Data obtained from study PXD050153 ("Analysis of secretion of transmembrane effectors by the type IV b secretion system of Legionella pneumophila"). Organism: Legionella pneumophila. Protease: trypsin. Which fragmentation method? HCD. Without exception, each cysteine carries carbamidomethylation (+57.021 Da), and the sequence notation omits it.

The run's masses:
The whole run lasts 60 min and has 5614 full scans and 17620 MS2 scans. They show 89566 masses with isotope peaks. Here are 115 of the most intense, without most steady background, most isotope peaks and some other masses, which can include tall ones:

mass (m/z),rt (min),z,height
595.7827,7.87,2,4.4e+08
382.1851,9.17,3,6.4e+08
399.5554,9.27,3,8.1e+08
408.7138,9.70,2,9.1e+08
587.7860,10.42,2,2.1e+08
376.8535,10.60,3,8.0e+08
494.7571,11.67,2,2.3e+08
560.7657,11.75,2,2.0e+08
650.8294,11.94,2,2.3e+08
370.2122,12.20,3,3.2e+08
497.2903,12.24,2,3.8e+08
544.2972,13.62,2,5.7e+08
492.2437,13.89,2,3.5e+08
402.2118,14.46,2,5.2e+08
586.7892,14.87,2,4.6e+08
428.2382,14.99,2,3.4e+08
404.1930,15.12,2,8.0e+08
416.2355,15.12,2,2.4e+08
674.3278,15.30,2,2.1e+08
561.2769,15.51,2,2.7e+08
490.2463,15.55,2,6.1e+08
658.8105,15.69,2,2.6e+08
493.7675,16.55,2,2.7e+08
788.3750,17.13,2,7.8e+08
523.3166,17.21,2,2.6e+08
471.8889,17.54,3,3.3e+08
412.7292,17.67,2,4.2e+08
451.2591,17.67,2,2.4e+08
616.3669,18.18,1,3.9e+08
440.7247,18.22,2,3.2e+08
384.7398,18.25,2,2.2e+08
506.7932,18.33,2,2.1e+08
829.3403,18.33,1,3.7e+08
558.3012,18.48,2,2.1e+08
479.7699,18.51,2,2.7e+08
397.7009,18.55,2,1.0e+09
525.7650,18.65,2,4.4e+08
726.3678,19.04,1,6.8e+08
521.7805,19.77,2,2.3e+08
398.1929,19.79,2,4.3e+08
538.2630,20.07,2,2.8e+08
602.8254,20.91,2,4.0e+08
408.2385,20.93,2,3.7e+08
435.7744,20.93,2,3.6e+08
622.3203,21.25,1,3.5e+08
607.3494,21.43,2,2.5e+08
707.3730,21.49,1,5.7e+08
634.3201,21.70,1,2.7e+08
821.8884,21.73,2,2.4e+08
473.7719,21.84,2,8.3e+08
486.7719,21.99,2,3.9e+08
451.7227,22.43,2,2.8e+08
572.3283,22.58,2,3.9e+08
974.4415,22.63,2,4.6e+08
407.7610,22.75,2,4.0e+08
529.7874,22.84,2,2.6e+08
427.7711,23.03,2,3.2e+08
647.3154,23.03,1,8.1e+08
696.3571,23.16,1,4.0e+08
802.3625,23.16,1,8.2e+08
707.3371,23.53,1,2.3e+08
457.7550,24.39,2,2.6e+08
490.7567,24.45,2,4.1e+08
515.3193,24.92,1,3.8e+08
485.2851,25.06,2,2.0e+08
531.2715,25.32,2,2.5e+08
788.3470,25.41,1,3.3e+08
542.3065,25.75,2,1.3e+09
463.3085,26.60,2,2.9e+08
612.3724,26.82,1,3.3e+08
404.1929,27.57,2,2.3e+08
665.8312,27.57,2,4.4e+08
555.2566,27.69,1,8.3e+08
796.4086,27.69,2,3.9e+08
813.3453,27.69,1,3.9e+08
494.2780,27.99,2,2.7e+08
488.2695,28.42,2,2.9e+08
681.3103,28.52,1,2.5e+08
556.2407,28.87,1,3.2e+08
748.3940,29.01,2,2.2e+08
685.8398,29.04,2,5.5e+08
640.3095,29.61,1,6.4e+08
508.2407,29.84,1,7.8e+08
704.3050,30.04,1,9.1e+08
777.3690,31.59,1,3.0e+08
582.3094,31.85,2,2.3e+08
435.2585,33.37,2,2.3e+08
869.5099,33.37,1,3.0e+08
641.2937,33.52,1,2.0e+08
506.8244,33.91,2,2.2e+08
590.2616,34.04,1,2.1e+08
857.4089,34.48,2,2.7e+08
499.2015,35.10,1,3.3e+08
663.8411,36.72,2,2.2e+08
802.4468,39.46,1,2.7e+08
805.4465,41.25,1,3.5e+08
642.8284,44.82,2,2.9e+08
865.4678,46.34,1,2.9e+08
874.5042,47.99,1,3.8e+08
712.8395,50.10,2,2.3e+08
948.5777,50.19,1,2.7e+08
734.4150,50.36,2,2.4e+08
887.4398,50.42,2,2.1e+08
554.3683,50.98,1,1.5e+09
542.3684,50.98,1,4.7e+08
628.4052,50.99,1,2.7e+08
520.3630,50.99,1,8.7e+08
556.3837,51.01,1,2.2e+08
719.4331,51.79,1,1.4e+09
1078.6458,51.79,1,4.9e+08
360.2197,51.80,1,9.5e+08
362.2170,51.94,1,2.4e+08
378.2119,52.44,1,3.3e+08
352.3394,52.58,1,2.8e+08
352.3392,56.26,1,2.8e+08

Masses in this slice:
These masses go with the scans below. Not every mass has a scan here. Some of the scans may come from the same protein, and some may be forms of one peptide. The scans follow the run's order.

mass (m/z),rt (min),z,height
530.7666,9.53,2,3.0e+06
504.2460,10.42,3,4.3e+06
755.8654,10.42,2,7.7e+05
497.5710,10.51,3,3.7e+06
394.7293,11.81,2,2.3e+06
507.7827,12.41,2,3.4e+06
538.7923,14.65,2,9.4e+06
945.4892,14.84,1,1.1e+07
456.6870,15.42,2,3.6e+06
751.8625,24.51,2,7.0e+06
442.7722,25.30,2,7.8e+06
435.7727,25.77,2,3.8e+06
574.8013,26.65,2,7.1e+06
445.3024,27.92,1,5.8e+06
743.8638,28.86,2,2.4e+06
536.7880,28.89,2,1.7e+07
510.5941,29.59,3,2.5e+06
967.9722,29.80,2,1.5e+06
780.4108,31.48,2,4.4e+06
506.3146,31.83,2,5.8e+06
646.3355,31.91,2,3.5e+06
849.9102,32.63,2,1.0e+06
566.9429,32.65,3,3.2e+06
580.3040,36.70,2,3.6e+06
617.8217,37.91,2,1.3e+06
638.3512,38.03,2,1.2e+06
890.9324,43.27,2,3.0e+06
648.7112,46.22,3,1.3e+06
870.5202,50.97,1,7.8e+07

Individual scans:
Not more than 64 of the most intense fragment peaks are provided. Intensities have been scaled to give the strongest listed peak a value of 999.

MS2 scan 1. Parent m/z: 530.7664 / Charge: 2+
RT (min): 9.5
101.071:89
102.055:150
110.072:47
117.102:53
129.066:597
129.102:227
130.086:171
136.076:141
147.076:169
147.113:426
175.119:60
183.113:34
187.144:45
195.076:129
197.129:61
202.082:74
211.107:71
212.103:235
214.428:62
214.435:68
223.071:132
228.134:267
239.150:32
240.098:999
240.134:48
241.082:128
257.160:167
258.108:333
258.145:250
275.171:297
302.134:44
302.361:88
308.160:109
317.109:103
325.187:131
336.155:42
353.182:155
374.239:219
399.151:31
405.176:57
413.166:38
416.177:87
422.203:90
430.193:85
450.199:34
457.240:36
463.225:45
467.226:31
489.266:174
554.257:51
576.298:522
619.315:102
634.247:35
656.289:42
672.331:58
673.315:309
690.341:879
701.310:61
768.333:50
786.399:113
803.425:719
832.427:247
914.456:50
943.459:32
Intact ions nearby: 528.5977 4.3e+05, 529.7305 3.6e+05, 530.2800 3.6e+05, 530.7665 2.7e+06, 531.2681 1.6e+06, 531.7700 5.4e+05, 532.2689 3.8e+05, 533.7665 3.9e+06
Candidate: EQLNSDVQK (very strong)
From: Slipin family protein (JBJ86_03455, A0AAN5PFE0)
Identified fragments: 147.113: y1; 275.171: y2; 374.239: y3; 489.266: y4; 576.298: y5; 690.341: y6; 803.425: y7; 258.108: b2; 129.102: y1-H2O; 130.086: y1-NH3; 257.160: y2-H2O; 258.145: y2-NH3; 672.331: y6-H2O; 673.315: y6-NH3; 786.399: y7-NH3; 914.456: y8-NH3; 457.240: y8-H2O 2+; 240.098: b2-H2O; 241.082: b2-NH3; 353.182: b3-H2O; 467.226: b4-H2O; 554.257: b5-H2O; 102.055: a1; 202.082: int NS; 228.134: int LN; 302.134: int SDV; 317.109: int NSD; 416.177: int NSDV; 430.193: int LNSD; 101.071: imm. Q

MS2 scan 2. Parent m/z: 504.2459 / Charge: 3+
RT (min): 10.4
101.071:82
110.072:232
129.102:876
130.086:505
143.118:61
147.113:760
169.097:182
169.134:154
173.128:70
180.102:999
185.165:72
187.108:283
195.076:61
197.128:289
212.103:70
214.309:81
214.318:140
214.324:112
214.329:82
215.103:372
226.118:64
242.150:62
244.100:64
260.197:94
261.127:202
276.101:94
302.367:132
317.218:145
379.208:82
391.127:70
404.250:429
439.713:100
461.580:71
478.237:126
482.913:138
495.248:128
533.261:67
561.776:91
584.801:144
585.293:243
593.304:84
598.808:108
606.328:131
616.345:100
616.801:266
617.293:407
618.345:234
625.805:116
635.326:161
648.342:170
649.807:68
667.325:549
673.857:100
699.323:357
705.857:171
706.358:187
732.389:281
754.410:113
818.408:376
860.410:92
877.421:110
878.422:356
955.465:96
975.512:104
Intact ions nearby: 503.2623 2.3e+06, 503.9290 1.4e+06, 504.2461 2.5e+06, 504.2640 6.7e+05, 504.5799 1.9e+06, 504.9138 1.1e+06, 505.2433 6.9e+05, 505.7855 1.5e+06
Candidate: LM[+15.9949]QM[+15.9949]DKNDVSGIK (very strong)
From: Lipoprotein-releasing ABC transporter permease subunit (JBJ86_15185, A0AAN5PLY4)
Identified fragments: 147.113: y1; 260.197: y2; 317.218: y3; 404.250: y4; 618.345: y6; 732.389: y7; 975.512: y9; 561.776: y10 2+; 625.805: y11 2+; 699.323: y12 2+; 261.127: b2; 129.102: y1-H2O; 130.086: y1-NH3; 616.801: y11-H2O 2+; 617.293: y11-NH3 2+; 667.325: y12-CH4SO 2+; 197.128: b2-CH4SO; 482.913: parent-CH4SO 3+; 391.127: int QM[+15.9949]D; 101.071: imm. Q

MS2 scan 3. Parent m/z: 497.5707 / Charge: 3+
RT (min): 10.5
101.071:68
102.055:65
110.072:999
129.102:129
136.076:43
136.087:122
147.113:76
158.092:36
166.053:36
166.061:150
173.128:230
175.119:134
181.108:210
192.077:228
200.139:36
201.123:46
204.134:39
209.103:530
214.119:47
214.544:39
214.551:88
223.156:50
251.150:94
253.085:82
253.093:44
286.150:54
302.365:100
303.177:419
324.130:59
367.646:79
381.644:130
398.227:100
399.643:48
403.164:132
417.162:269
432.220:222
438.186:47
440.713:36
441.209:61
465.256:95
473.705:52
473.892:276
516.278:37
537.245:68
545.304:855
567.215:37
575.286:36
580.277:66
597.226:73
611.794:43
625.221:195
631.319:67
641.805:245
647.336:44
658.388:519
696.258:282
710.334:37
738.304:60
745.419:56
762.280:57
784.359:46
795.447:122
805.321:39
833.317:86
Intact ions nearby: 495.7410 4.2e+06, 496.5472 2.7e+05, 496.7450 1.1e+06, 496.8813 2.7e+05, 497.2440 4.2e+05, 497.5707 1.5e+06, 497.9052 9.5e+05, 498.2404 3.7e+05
Candidate: no reliable match

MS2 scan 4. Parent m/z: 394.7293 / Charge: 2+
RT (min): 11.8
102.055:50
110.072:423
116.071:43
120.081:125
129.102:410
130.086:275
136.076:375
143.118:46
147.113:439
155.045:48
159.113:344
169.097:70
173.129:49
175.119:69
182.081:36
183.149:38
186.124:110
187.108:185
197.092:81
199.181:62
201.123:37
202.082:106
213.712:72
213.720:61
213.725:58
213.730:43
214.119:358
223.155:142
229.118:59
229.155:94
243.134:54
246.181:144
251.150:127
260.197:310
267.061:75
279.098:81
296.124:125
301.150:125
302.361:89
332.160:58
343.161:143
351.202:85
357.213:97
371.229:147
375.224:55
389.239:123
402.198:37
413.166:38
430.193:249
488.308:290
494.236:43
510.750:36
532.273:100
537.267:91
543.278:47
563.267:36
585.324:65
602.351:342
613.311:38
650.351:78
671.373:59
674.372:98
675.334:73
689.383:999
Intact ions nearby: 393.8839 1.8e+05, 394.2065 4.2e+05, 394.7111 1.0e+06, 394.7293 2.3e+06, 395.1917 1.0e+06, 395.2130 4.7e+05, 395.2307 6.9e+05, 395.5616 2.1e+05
Candidate: VSNVEIK (very strong)
From: Slipin family protein (JBJ86_03455, A0AAN5PFE0)
Identified fragments: 147.113: y1; 260.197: y2; 389.239: y3; 488.308: y4; 602.351: y5; 689.383: y6; 187.108: b2; 301.150: b3; 129.102: y1-H2O; 130.086: y1-NH3; 371.229: y3-H2O; 585.324: y5-NH3; 671.373: y6-H2O; 169.097: b2-H2O; 159.113: a2; 186.124: int NV-CO; 201.123: int VE-CO; 202.082: int SN; 214.119: int NV; 229.118: int VE; 243.134: int EI; 343.161: int NVE; 430.193: int SNVE; 102.055: imm. E

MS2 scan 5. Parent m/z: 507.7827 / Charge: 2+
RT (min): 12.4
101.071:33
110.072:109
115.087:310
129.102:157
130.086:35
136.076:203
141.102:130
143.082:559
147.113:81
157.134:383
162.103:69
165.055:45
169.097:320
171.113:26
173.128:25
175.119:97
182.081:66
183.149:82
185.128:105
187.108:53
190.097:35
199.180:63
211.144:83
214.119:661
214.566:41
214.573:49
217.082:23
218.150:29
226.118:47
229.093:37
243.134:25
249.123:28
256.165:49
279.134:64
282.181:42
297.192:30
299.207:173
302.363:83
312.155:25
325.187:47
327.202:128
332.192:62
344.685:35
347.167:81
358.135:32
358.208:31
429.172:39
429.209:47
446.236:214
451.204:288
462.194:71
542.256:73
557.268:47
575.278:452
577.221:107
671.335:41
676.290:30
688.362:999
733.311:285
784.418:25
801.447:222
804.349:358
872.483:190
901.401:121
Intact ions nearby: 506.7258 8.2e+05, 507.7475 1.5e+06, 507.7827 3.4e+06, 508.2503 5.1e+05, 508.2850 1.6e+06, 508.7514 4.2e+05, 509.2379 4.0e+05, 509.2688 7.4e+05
Candidate: AAAIIENNAK (very strong)
From: ATP synthase subunit b (atpF, Q5ZWN6)
Identified fragments: 147.113: y1; 218.150: y2; 332.192: y3; 446.236: y4; 575.278: y5; 688.362: y6; 344.685: y6 2+; 801.447: y7; 872.483: y8; 143.082: b2; 214.119: b3; 327.202: b4; 129.102: y1-H2O; 130.086: y1-NH3; 429.209: y4-NH3; 557.268: y5-H2O; 279.134: y5-H2O 2+; 671.335: y6-NH3; 784.418: y7-NH3; 115.087: a2; 299.207: a4; 157.134: int AI-CO; 185.128: int AI; 229.093: int NN; 243.134: int IE; 256.165: int AAI; 358.135: int ENN; 429.172: int ENNA

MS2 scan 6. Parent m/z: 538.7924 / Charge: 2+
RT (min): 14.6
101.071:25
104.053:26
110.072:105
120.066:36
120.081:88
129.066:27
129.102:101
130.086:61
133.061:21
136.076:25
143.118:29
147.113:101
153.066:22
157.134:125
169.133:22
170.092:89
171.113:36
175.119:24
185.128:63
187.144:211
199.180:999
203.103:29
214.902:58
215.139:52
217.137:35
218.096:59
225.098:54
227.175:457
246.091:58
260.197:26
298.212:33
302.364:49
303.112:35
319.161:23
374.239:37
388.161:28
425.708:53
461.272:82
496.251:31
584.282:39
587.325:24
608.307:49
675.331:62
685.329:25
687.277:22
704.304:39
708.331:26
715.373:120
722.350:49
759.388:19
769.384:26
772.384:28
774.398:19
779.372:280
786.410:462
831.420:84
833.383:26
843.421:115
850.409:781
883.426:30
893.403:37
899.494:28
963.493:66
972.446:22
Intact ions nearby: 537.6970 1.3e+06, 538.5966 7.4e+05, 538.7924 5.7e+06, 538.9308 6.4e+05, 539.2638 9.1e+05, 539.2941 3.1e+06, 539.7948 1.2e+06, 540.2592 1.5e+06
Candidate: LLAGNM[+15.9949]SNLK (very strong)
From: Lipoprotein-releasing ABC transporter permease subunit (JBJ86_15185, A0AAN5PLY4)
Identified fragments: 147.113: y1; 260.197: y2; 374.239: y3; 461.272: y4; 608.307: y5; 722.350: y6; 779.372: y7; 850.409: y8; 425.708: y8 2+; 963.493: y9; 227.175: b2; 298.212: b3; 129.102: y1-H2O; 130.086: y1-NH3; 715.373: y7-CH4SO; 786.410: y8-CH4SO; 833.383: y8-NH3; 899.494: y9-CH4SO; 685.329: b7-H2O; 199.180: a2; 101.071: int AG-CO; 129.066: int AG; 157.134: int LA-CO; 185.128: int LA; 104.053: imm. M

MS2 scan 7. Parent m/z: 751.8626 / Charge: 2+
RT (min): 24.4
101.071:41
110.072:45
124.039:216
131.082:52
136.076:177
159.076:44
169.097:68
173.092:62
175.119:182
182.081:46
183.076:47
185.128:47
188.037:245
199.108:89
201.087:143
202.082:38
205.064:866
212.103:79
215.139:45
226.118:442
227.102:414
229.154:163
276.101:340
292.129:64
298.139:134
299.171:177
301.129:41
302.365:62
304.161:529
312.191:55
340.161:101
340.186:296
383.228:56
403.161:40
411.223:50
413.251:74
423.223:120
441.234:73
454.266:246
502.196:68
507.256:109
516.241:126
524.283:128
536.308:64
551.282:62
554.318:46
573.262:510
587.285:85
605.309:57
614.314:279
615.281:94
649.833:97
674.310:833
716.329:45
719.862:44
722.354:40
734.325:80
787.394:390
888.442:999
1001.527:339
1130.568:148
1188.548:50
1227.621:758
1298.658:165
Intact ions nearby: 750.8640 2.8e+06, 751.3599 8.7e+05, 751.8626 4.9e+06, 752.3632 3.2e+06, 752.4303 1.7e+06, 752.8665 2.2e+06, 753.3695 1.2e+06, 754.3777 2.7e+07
Candidate: GM[+15.9949]APEITITGPDER (very strong)
From: Lipoprotein-releasing ABC transporter permease subunit (JBJ86_15185, A0AAN5PLY4)
Identified fragments: 175.119: y1; 304.161: y2; 516.241: y4; 573.262: y5; 674.310: y6; 787.394: y7; 888.442: y8; 1001.527: y9; 1130.568: y10; 1227.621: y11; 614.314: y11 2+; 1298.658: y12; 649.833: y12 2+; 205.064: b2; 276.101: b3; 502.196: b5; 615.281: b6; 716.329: b7; 605.309: y11-H2O 2+; 212.103: b3-CH4SO; 551.282: b6-CH4SO; 587.285: a6; 719.862: parent-CH4SO 2+; 131.082: int TG-CO; 159.076: int TG; 169.097: int AP; 199.108: int PE-CO; 215.139: int IT; 227.102: int PE; 298.139: int APE; 340.186: int PEI; 411.223: int APEI; 441.234: int PEIT; 554.318: int PEITI

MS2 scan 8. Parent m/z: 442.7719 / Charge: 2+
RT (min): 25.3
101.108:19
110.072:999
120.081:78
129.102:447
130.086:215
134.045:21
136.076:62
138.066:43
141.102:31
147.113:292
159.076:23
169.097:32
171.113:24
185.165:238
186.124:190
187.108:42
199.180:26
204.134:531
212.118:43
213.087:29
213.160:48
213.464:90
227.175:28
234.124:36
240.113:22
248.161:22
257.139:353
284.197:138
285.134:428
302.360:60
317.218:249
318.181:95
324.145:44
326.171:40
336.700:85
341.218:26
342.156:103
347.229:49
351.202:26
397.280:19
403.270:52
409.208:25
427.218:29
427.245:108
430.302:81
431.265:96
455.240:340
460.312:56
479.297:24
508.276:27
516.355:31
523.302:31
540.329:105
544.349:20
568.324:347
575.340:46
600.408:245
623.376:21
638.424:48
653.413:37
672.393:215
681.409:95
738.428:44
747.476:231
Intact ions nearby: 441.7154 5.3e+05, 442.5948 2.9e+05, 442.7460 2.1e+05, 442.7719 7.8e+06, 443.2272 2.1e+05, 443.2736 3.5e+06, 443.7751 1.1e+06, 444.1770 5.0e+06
Candidate: HFGIILGK (very strong)
From: Lipoprotein-releasing ABC transporter permease subunit (JBJ86_15185, A0AAN5PLY4)
Identified fragments: 147.113: y1; 204.134: y2; 317.218: y3; 430.302: y4; 600.408: y6; 747.476: y7; 285.134: b2; 342.156: b3; 455.240: b4; 568.324: b5; 681.409: b6; 738.428: b7; 129.102: y1-H2O; 130.086: y1-NH3; 186.124: y2-H2O; 187.108: y2-NH3; 324.145: b3-H2O; 257.139: a2; 427.245: a4; 540.329: a5; 653.413: a6; 171.113: int GI; 199.180: int II-CO; 227.175: int II; 284.197: int GII; 318.181: int FGI; 397.280: int GIIL; 431.265: int FGII; 101.108: imm. K; 110.072: imm. H; 120.081: imm. F

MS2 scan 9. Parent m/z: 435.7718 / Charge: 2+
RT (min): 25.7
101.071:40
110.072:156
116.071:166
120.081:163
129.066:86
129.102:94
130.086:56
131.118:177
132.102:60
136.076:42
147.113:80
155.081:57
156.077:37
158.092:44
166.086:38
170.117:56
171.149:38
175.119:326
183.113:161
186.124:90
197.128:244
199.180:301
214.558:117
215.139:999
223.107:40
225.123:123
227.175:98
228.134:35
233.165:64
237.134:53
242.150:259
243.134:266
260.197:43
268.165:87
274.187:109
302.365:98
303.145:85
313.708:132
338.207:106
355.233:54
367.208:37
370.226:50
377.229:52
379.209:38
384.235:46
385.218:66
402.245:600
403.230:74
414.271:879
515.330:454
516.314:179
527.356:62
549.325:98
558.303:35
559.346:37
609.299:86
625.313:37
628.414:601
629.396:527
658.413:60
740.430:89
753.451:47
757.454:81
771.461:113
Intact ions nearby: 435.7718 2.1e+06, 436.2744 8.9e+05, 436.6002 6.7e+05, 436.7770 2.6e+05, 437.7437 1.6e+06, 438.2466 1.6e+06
Candidate: VE[+14.0157]TIPGIK (moderate); alternatively IETIPGIK (very weak); alternatively LQLIVER (very weak)
From: Lipoprotein-releasing ABC transporter permease subunit (JBJ86_15185, A0AAN5PLY4), if the peptide is right
Identified fragments (top candidate): 147.113: y1; 260.197: y2; 414.271: y4; 527.356: y5; 771.461: y7; 243.134: b2; 129.102: y1-H2O; 130.086: y1-NH3; 753.451: y7-H2O; 377.229: y7-H2O 2+; 225.123: b2-H2O; 215.139: a2; 268.165: int IPG

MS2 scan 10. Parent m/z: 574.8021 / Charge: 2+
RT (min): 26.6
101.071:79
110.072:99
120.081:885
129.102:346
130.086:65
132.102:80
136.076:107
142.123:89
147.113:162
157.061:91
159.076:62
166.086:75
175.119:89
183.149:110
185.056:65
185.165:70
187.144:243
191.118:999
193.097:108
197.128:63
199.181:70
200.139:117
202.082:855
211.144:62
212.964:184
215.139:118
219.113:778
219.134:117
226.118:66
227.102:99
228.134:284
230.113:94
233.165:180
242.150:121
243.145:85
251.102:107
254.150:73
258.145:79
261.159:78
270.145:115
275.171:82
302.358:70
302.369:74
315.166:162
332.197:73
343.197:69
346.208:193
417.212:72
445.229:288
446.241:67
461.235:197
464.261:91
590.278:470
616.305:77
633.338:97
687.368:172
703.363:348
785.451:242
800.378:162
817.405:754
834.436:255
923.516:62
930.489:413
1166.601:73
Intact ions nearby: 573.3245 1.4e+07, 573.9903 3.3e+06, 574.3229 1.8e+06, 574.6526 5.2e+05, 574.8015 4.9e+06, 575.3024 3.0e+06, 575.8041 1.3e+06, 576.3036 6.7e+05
Candidate: AFINIEDAQK (very strong)
From: Lipoprotein-releasing ABC transporter permease subunit (JBJ86_15185, A0AAN5PLY4)
Identified fragments: 147.113: y1; 275.171: y2; 346.208: y3; 461.235: y4; 590.278: y5; 703.363: y6; 817.405: y7; 930.489: y8; 219.113: b2; 332.197: b3; 446.241: b4; 129.102: y1-H2O; 130.086: y1-NH3; 258.145: y2-NH3; 800.378: y7-NH3; 191.118: a2; 200.139: int IN-CO; 228.134: int IN; 233.165: int FI-CO; 261.159: int FI; 101.071: imm. Q; 120.081: imm. F

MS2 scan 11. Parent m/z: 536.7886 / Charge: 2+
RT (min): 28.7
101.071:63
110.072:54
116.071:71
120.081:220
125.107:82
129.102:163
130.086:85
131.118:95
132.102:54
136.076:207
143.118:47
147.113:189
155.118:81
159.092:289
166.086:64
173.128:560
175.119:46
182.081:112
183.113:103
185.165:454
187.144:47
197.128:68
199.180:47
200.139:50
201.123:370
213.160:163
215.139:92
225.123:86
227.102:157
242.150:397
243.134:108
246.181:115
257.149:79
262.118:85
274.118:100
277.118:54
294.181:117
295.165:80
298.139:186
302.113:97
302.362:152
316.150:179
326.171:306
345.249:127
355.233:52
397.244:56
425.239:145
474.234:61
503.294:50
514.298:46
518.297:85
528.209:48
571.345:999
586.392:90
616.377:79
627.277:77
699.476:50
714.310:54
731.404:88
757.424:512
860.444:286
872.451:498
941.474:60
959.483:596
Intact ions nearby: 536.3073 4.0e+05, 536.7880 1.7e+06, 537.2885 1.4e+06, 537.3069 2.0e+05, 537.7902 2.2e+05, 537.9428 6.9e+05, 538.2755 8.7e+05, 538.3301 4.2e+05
Candidate: LSDWPEVVK (very strong)
From: Lipoprotein-releasing ABC transporter permease subunit (JBJ86_15185, A0AAN5PLY4)
Identified fragments: 147.113: y1; 246.181: y2; 345.249: y3; 571.345: y5; 757.424: y6; 872.451: y7; 959.483: y8; 201.123: b2; 316.150: b3; 129.102: y1-H2O; 130.086: y1-NH3; 941.474: y8-H2O; 183.113: b2-H2O; 298.139: b3-H2O; 173.128: a2; 227.102: int PE; 274.118: int DW-CO; 302.113: int DW; 326.171: int PEV; 425.239: int PEVV; 528.209: int DWPE; 159.092: imm. W

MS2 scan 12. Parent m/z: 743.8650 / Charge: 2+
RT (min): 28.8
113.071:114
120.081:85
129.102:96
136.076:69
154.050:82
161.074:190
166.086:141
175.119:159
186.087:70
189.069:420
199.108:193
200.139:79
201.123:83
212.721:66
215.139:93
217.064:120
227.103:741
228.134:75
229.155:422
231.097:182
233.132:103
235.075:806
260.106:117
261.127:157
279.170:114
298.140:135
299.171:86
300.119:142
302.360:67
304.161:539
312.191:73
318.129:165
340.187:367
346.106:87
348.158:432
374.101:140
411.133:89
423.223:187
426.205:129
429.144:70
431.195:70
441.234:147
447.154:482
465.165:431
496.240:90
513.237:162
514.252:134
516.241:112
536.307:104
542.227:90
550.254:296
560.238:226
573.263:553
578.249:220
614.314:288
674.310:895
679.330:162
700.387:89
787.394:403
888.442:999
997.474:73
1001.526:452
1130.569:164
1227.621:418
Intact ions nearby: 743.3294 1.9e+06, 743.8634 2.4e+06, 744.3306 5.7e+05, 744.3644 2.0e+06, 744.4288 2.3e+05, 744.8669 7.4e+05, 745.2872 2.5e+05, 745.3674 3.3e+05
Relative to scan 7, the neutral mass is about 16.00 Da lighter. The peaks in common include that scan's y5, y6, y7, y8, y9, y10, y11 and y11 2+. Moved by the same mass: scan 7's b2 to 189.069, b3 to 260.106.
Candidate: GMAPEITITGPDER (very strong)
From: Lipoprotein-releasing ABC transporter permease subunit (JBJ86_15185, A0AAN5PLY4)
Identified fragments: 175.119: y1; 304.161: y2; 516.241: y4; 573.263: y5; 674.310: y6; 787.394: y7; 888.442: y8; 1001.526: y9; 1130.569: y10; 1227.621: y11; 614.314: y11 2+; 189.069: b2; 260.106: b3; 161.074: a2; 298.140: int APE; 340.187: int PEI; 441.234: int PEIT

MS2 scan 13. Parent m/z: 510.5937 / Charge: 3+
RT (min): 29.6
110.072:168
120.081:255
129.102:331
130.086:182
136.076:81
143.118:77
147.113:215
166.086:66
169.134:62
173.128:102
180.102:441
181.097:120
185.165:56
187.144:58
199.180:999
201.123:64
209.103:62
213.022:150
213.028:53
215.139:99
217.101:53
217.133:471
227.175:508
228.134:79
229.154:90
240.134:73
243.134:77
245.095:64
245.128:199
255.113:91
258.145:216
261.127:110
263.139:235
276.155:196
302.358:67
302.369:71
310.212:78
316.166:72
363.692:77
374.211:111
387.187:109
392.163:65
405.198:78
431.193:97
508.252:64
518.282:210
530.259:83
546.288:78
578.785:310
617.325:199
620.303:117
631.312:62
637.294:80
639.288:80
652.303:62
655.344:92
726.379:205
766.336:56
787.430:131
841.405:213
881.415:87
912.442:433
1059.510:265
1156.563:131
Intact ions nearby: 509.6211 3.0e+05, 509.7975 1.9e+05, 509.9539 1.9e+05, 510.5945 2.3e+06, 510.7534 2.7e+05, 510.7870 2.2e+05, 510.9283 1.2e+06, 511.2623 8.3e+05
Candidate: LLM[+15.9949]PFADAHLEEK (very strong)
From: ATP synthase subunit b (atpF, Q5ZWN6)
Identified fragments: 147.113: y1; 276.155: y2; 405.198: y3; 518.282: y4; 655.344: y5; 726.379: y6; 363.692: y6 2+; 841.405: y7; 912.442: y8; 1059.510: y9; 530.259: y9 2+; 1156.563: y10; 578.785: y10 2+; 652.303: y11 2+; 227.175: b2; 374.211: b3; 129.102: y1-H2O; 130.086: y1-NH3; 258.145: y2-H2O; 387.187: y3-H2O; 620.303: y11-CH4SO 2+; 310.212: b3-CH4SO; 199.180: a2; 209.103: int AH; 215.139: int LE-CO; 217.101: int M[+15.9949]P-CO; 217.133: int PF-CO; 243.134: int LE; 245.095: int M[+15.9949]P; 245.128: int PF; 261.127: int LM[+15.9949]; 316.166: int PFA; 392.163: int M[+15.9949]PF; 431.193: int PFAD; 639.288: int PFADAH; 110.072: imm. H; 120.081: imm. F

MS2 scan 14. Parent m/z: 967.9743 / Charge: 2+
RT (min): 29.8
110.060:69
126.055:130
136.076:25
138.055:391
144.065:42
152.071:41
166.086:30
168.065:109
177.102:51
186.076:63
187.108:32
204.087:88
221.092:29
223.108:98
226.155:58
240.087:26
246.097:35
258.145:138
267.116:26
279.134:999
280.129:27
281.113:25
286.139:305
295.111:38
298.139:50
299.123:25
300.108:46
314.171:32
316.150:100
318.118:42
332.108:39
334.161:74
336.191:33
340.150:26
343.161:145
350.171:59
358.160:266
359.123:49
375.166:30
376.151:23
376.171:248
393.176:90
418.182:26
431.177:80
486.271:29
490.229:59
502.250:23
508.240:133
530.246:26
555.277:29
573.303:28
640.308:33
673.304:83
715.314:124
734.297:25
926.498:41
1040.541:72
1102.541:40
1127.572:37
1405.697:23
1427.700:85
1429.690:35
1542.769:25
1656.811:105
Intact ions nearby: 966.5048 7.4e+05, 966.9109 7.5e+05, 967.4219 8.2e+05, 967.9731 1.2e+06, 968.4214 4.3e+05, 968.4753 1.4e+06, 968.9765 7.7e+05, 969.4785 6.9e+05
Candidate: VSEDVSPKPYPTELNPY (very strong)
From: Dot/Icm T4SS effector Lem27 (lem27, A0AAP3HEG6)
Identified fragments: 279.134: y2; 393.176: y3; 1405.697: y12; 187.108: b2; 316.150: b3; 431.177: b4; 530.246: b5; 1102.541: b10; 1429.690: b13; 1542.769: b14; 1656.811: b15; 375.166: y3-H2O; 376.151: y3-NH3; 298.139: b3-H2O; 502.250: a5; 332.108: int SED; 486.271: int PKPY; 555.277: int PTELN; 136.076: imm. Y

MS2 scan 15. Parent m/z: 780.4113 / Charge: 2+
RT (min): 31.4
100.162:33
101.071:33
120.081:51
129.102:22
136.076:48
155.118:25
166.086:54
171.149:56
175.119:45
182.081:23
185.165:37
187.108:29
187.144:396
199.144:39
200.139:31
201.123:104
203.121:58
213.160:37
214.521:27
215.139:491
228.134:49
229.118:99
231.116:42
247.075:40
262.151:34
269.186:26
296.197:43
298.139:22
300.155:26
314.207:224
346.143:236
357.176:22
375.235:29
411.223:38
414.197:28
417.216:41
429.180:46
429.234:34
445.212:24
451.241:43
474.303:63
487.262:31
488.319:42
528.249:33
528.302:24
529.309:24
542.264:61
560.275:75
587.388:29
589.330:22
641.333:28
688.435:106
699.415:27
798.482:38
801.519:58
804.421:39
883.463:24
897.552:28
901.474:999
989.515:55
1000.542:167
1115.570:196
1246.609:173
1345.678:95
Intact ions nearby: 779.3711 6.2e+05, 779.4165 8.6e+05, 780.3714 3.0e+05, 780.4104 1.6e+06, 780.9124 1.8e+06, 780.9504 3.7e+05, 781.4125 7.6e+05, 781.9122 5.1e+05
Candidate: TIVMDVPSQDVISR (very strong)
From: Slipin family protein (JBJ86_03455, A0AAN5PFE0)
Identified fragments: 175.119: y1; 262.151: y2; 375.235: y3; 474.303: y4; 589.330: y5; 804.421: y7; 901.474: y8; 451.241: y8 2+; 1000.542: y9; 1115.570: y10; 1246.609: y11; 1345.678: y12; 215.139: b2; 314.207: b3; 560.275: b5; 883.463: y8-H2O; 296.197: b3-H2O; 542.264: b5-H2O; 641.333: b6-H2O; 187.144: a2; 185.165: int IV-CO; 201.123: int IS; 203.121: int VM-CO; 213.160: int IV; 231.116: int VM; 247.075: int MD; 346.143: int VMD; 445.212: int VMDV; 101.071: imm. Q

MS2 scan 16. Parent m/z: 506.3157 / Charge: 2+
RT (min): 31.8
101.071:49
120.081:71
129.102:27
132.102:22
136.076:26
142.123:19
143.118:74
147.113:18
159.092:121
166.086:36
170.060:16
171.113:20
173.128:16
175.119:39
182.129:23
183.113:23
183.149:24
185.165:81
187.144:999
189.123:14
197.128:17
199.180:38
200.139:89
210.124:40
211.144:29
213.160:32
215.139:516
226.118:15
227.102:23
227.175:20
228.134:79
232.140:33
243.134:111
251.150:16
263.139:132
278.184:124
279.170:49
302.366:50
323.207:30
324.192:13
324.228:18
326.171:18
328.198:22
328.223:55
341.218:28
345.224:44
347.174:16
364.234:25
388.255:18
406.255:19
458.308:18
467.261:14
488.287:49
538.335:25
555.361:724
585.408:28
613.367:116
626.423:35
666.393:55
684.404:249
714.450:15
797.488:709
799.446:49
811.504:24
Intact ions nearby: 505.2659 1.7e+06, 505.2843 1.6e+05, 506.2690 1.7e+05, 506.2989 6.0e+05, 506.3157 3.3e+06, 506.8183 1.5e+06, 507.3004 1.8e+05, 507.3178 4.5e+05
Candidate: TIIEPILGR (very strong)
From: Dot/Icm T4SS effector Lem27 (lem27, A0AAP3HEG6)
Identified fragments: 175.119: y1; 232.140: y2; 345.224: y3; 458.308: y4; 555.361: y5; 278.184: y5 2+; 684.404: y6; 797.488: y7; 215.139: b2; 328.223: b3; 328.198: y3-NH3; 538.335: y5-NH3; 666.393: y6-H2O; 197.128: b2-H2O; 187.144: a2; 143.118: int LG-CO; 171.113: int LG; 183.149: int PI-CO; 199.180: int II-CO; 211.144: int PI; 227.102: int EP; 227.175: int II; 243.134: int IE; 324.228: int PIL

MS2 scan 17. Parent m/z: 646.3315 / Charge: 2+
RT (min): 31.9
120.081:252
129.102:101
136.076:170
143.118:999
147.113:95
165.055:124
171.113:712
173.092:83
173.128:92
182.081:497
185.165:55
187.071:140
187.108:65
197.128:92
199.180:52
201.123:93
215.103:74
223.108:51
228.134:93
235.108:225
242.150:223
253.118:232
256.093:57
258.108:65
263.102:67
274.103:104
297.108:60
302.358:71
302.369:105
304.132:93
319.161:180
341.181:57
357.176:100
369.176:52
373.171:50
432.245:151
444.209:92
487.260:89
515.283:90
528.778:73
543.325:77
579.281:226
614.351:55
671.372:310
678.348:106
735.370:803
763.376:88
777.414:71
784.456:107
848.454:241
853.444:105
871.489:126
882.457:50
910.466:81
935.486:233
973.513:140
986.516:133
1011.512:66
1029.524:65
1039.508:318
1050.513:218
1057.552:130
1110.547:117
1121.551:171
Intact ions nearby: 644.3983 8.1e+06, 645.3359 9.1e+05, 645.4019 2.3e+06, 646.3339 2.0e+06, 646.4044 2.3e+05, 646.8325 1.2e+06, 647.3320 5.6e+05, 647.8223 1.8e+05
Candidate: GLADSLGVM[+15.9949]IGDK (very strong)
From: Lipoprotein-releasing ABC transporter permease subunit (JBJ86_15185, A0AAN5PLY4)
Identified fragments: 147.113: y1; 319.161: y3; 432.245: y4; 579.281: y5; 678.348: y6; 735.370: y7; 848.454: y8; 935.486: y9; 1050.513: y10; 1121.551: y11; 171.113: b2; 242.150: b3; 357.176: b4; 444.209: b5; 129.102: y1-H2O; 515.283: y5-CH4SO; 614.351: y6-CH4SO; 671.372: y7-CH4SO; 784.456: y8-CH4SO; 871.489: y9-CH4SO; 986.516: y10-CH4SO; 1057.552: y11-CH4SO; 143.118: a2; 173.128: int SL-CO; 187.071: int AD; 201.123: int SL; 256.093: int ADS-H2O; 274.103: int ADS; 304.132: int GVM[+15.9949]; 373.171: int DSLG

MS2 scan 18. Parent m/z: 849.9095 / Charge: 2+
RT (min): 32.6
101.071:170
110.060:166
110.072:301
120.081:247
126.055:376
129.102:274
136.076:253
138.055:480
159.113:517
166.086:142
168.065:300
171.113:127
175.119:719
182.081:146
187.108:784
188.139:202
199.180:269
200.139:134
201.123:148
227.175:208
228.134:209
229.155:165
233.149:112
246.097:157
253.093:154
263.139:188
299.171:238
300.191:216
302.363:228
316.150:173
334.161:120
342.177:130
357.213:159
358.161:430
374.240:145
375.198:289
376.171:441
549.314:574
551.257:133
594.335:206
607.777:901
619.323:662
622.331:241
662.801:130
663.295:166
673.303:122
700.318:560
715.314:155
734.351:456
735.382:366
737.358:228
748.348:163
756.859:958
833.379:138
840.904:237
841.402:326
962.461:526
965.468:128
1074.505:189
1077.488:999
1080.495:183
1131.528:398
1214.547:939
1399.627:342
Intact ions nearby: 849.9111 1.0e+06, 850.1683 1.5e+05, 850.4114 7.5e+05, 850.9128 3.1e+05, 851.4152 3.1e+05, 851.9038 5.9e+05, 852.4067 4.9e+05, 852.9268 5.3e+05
Candidate: SVLGQHDLDDMLAER (very strong)
From: Slipin family protein (JBJ86_03455, A0AAN5PFE0)
Identified fragments: 175.119: y1; 375.198: y3; 619.323: y5; 734.351: y6; 962.461: y8; 1077.488: y9; 1214.547: y10; 607.777: y10 2+; 1399.627: y12; 700.318: y12 2+; 756.859: y13 2+; 187.108: b2; 300.191: b3; 357.213: b4; 622.331: b6; 737.358: b7; 965.468: b9; 1080.495: b10; 663.295: y11-NH3 2+; 748.348: y13-NH3 2+; 159.113: a2; 594.335: a6; 840.904: parent-H2O 2+; 841.402: parent-NH3 2+; 171.113: int LG; 253.093: int HD; 299.171: int LGQ; 101.071: imm. Q; 110.072: imm. H

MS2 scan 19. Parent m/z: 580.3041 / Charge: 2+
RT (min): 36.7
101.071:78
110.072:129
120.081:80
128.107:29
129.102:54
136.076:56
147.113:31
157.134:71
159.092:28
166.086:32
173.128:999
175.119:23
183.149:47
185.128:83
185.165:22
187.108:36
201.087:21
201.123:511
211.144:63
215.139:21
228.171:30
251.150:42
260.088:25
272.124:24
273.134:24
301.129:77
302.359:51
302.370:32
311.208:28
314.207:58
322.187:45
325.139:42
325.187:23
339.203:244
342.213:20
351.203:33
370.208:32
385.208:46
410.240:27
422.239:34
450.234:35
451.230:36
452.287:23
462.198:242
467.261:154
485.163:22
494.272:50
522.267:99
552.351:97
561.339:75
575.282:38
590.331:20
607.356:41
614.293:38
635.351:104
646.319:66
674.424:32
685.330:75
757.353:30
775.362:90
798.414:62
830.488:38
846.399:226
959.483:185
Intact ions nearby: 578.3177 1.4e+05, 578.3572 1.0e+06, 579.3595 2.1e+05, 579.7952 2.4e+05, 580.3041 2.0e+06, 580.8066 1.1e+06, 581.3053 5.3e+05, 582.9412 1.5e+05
Candidate: TVIAEALHYE[+14.0157] (strong)
From: Lipoprotein-releasing ABC transporter permease subunit (JBJ86_15185, A0AAN5PLY4)
Identified fragments: 325.139: y2; 462.198: y3; 575.282: y4; 646.319: y5; 775.362: y6; 846.399: y7; 959.483: y8; 201.123: b2; 314.207: b3; 757.353: y6-H2O; 173.128: a2; 157.134: int IA-CO; 185.128: int IA; 201.087: int AE; 251.150: int LH; 272.124: int AEA; 273.134: int HY-CO; 301.129: int HY; 322.187: int ALH; 385.208: int IAEA; 451.230: int EALH; 110.072: imm. H; 136.076: imm. Y

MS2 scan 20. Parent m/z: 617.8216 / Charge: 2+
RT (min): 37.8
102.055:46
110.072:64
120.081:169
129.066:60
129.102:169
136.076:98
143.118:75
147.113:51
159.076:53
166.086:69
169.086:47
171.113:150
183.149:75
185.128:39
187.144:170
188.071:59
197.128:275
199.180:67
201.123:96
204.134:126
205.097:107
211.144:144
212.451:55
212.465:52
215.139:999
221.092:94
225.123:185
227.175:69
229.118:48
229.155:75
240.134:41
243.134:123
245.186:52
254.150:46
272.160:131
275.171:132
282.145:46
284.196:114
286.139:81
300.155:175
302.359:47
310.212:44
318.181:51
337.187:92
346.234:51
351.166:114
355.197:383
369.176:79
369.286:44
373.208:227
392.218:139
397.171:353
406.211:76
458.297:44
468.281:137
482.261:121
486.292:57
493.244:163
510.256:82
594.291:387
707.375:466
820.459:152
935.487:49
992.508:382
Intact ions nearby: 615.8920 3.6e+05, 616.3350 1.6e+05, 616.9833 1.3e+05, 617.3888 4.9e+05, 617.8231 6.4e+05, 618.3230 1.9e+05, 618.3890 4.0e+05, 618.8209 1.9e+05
Candidate: EIGDILTSMAGK (weak); alternatively ELGDILTSMAGK (weak)
From: Slipin family protein (JBJ86_03455, A0AAN5PFE0)
Identified fragments (top candidate): 147.113: y1; 204.134: y2; 275.171: y3; 406.211: y4; 493.244: y5; 594.291: y6; 707.375: y7; 820.459: y8; 935.487: y9; 992.508: y10; 243.134: b2; 300.155: b3; 129.102: y1-H2O; 225.123: b2-H2O; 282.145: b3-H2O; 397.171: b4-H2O; 510.256: b5-H2O; 102.055: a1; 215.139: a2; 272.160: a3; 129.066: int AG; 143.118: int IG-CO; 171.113: int IG; 199.180: int IL-CO; 201.123: int DI-CO; 227.175: int IL; 229.118: int DI; 286.139: int IGD

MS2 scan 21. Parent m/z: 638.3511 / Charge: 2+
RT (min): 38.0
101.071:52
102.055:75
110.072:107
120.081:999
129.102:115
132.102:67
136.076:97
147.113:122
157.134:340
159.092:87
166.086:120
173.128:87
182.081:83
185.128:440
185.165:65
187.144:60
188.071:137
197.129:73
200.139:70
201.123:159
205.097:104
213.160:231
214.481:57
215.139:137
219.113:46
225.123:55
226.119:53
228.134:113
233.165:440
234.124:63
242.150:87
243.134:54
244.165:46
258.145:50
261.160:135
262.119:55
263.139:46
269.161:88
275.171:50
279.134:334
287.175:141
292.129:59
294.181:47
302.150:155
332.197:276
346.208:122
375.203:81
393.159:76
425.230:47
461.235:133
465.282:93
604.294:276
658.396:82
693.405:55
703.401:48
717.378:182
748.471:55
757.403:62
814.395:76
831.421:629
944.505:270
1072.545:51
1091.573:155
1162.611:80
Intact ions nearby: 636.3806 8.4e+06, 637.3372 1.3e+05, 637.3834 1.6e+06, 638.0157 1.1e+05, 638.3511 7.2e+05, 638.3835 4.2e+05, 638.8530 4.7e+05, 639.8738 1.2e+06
Relative to scan 10, this peptide measures about 127.10 Da heavier. Recurring here: scan 10's y1, y2, y3 and y4. Shifted by that mass: that scan's y5 to 717.378 (y6 here), y7 to 944.505 (y8 here).
Candidate: LAFINIE[+14.0157]DAQK (strong)
From: Lipoprotein-releasing ABC transporter permease subunit (JBJ86_15185, A0AAN5PLY4)
Identified fragments: 147.113: y1; 275.171: y2; 346.208: y3; 461.235: y4; 604.294: y5; 717.378: y6; 831.421: y7; 944.505: y8; 1091.573: y9; 1162.611: y10; 185.128: b2; 332.197: b3; 129.102: y1-H2O; 258.145: y2-NH3; 814.395: y7-NH3; 157.134: a2; 200.139: int IN-CO; 219.113: int AF; 228.134: int IN; 233.165: int FI-CO; 261.160: int FI; 375.203: int FIN; 101.071: imm. Q; 120.081: imm. F

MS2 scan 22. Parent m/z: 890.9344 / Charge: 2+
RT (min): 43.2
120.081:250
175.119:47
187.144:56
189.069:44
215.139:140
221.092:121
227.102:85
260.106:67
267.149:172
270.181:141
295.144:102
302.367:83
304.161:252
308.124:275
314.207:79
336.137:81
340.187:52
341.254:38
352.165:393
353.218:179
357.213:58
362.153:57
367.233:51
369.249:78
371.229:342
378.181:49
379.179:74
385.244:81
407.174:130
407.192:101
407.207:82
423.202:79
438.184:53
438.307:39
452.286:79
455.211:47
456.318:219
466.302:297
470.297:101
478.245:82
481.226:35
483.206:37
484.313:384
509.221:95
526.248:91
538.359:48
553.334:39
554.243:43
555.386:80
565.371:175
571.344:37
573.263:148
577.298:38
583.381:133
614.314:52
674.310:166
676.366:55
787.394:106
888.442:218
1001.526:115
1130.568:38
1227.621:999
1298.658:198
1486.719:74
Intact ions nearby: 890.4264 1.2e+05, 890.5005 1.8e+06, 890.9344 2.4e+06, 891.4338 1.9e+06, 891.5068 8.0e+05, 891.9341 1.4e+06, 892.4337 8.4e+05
Against scan 12, the neutral mass is about 294.14 Da heavier. The peaks in common include that scan's y5, y6, y7, y8, y9, y10, y11 and y11 2+. Moved by the same mass: that scan's b2 to 483.206 (b4 here), b3 to 554.243 (b5 here).
Candidate: FFGMAPEITITGPDER (very strong)
From: Lipoprotein-releasing ABC transporter permease subunit (JBJ86_15185, A0AAN5PLY4)
Identified fragments: 175.119: y1; 304.161: y2; 573.263: y5; 674.310: y6; 787.394: y7; 888.442: y8; 1001.526: y9; 1130.568: y10; 1227.621: y11; 614.314: y11 2+; 1298.658: y12; 1486.719: y14; 295.144: b2; 352.165: b3; 483.206: b4; 554.243: b5; 267.149: a2; 455.211: a4; 526.248: a5; 187.144: int IT-CO; 189.069: int GM; 215.139: int IT; 227.102: int PE; 260.106: int GMA; 336.137: int FGM; 340.187: int PEI; 407.174: int FGMA; 120.081: imm. F

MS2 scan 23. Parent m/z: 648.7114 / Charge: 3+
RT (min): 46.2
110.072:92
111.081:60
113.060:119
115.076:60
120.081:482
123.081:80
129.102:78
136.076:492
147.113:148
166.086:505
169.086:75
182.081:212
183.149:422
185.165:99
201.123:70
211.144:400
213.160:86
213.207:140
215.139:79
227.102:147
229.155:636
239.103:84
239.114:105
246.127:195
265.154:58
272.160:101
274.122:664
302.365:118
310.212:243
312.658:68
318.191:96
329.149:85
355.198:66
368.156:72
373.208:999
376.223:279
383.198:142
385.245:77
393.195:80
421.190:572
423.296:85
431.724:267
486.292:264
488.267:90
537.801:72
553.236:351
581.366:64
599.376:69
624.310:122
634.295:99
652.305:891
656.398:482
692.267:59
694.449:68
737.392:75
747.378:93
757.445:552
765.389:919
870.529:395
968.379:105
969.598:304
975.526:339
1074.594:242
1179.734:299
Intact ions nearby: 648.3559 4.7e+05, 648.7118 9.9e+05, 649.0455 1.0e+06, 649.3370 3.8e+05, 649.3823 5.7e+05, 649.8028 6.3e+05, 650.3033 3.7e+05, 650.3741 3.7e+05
Candidate: THEGQVLPIVLTGILPEK (very strong)
From: Lipoprotein-releasing ABC transporter permease subunit (JBJ86_15185, A0AAN5PLY4)
Identified fragments: 147.113: y1; 373.208: y3; 486.292: y4; 599.376: y5; 656.398: y6; 757.445: y7; 870.529: y8; 969.598: y9; 1179.734: y11; 239.114: b2; 368.156: b3; 553.236: b5; 652.305: b6; 765.389: b7; 383.198: b7 2+; 431.724: b8 2+; 975.526: b9; 488.267: b9 2+; 1074.594: b10; 537.801: b10 2+; 129.102: y1-H2O; 355.198: y3-H2O; 581.366: y5-H2O; 634.295: b6-H2O; 747.378: b7-H2O; 624.310: a6; 737.392: a7; 183.149: int LP-CO; 185.165: int VL-CO; 211.144: int LP; 213.160: int VL; 215.139: int LT; 227.102: int PE; 272.160: int LTG; 310.212: int VLP; 385.245: int LTGI; 423.296: int VLPI; 110.072: imm. H

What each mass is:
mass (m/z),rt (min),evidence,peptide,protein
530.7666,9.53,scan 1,EQLNSDVQK,Slipin family protein (A0AAN5PFE0)
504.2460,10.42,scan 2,LM[+15.9949]QM[+15.9949]DKNDVSGIK,Lipoprotein-releasing ABC transporter permease subunit (A0AAN5PLY4)
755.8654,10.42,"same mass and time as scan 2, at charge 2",LM[+15.9949]QM[+15.9949]DKNDVSGIK,Lipoprotein-releasing ABC transporter permease subunit (A0AAN5PLY4)
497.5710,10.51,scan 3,unassigned,-
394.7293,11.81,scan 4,VSNVEIK,Slipin family protein (A0AAN5PFE0)
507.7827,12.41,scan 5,AAAIIENNAK,atpF
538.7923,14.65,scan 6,LLAGNM[+15.9949]SNLK,Lipoprotein-releasing ABC transporter permease subunit (A0AAN5PLY4)
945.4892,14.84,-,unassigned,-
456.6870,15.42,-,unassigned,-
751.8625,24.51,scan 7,GM[+15.9949]APEITITGPDER,Lipoprotein-releasing ABC transporter permease subunit (A0AAN5PLY4)
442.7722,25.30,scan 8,HFGIILGK,Lipoprotein-releasing ABC transporter permease subunit (A0AAN5PLY4)
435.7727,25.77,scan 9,VE[+14.0157]TIPGIK (uncertain),"Lipoprotein-releasing ABC transporter permease subunit (A0AAN5PLY4), if the peptide is right"
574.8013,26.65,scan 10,AFINIEDAQK,Lipoprotein-releasing ABC transporter permease subunit (A0AAN5PLY4)
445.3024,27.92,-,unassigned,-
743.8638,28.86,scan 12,GMAPEITITGPDER,Lipoprotein-releasing ABC transporter permease subunit (A0AAN5PLY4)
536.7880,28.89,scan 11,LSDWPEVVK,Lipoprotein-releasing ABC transporter permease subunit (A0AAN5PLY4)
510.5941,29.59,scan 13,LLM[+15.9949]PFADAHLEEK,atpF
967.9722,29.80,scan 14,VSEDVSPKPYPTELNPY,lem27
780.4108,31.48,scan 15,TIVMDVPSQDVISR,Slipin family protein (A0AAN5PFE0)
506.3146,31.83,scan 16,TIIEPILGR,lem27
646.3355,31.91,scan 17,GLADSLGVM[+15.9949]IGDK,Lipoprotein-releasing ABC transporter permease subunit (A0AAN5PLY4)
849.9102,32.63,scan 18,SVLGQHDLDDMLAER,Slipin family protein (A0AAN5PFE0)
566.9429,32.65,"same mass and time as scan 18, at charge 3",SVLGQHDLDDMLAER,Slipin family protein (A0AAN5PFE0)
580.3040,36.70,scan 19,TVIAEALHYE[+14.0157],Lipoprotein-releasing ABC transporter permease subunit (A0AAN5PLY4)
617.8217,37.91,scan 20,EIGDILTSMAGK (I or L uncertain),Slipin family protein (A0AAN5PFE0)
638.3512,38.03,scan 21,LAFINIE[+14.0157]DAQK,Lipoprotein-releasing ABC transporter permease subunit (A0AAN5PLY4)
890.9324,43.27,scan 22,FFGMAPEITITGPDER,Lipoprotein-releasing ABC transporter permease subunit (A0AAN5PLY4)
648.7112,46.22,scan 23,THEGQVLPIVLTGILPEK,Lipoprotein-releasing ABC transporter permease subunit (A0AAN5PLY4)
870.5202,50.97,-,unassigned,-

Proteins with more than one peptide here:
- Scans 1, 4, 15, 18 and 20: 5 peptides of Slipin family protein (JBJ86_03455, A0AAN5PFE0). These scans cover residues 70-83, 125-148, 161-167 and 246-257 of its 259 residues.
- Scans 2, 6, 7, 8, 10, 11, 12, 17, 19, 21, 22 and 23: 11 peptides of Lipoprotein-releasing ABC transporter permease subunit (JBJ86_15185, A0AAN5PLY4). These scans cover residues 95-119, 141-158, 169-199, 239-262 and 442-451 of its 451 residues. Scan 9 may belong here too.
- Scans 5 and 13: 2 peptides of ATP synthase subunit b (atpF, Q5ZWN6). These scans cover residues 114-123 and 136-148 of its 247 residues.
- Scans 14 and 16: 2 peptides of Dot/Icm T4SS effector Lem27 (lem27, A0AAP3HEG6). These scans cover residues 82-90 and 476-492 of its 576 residues.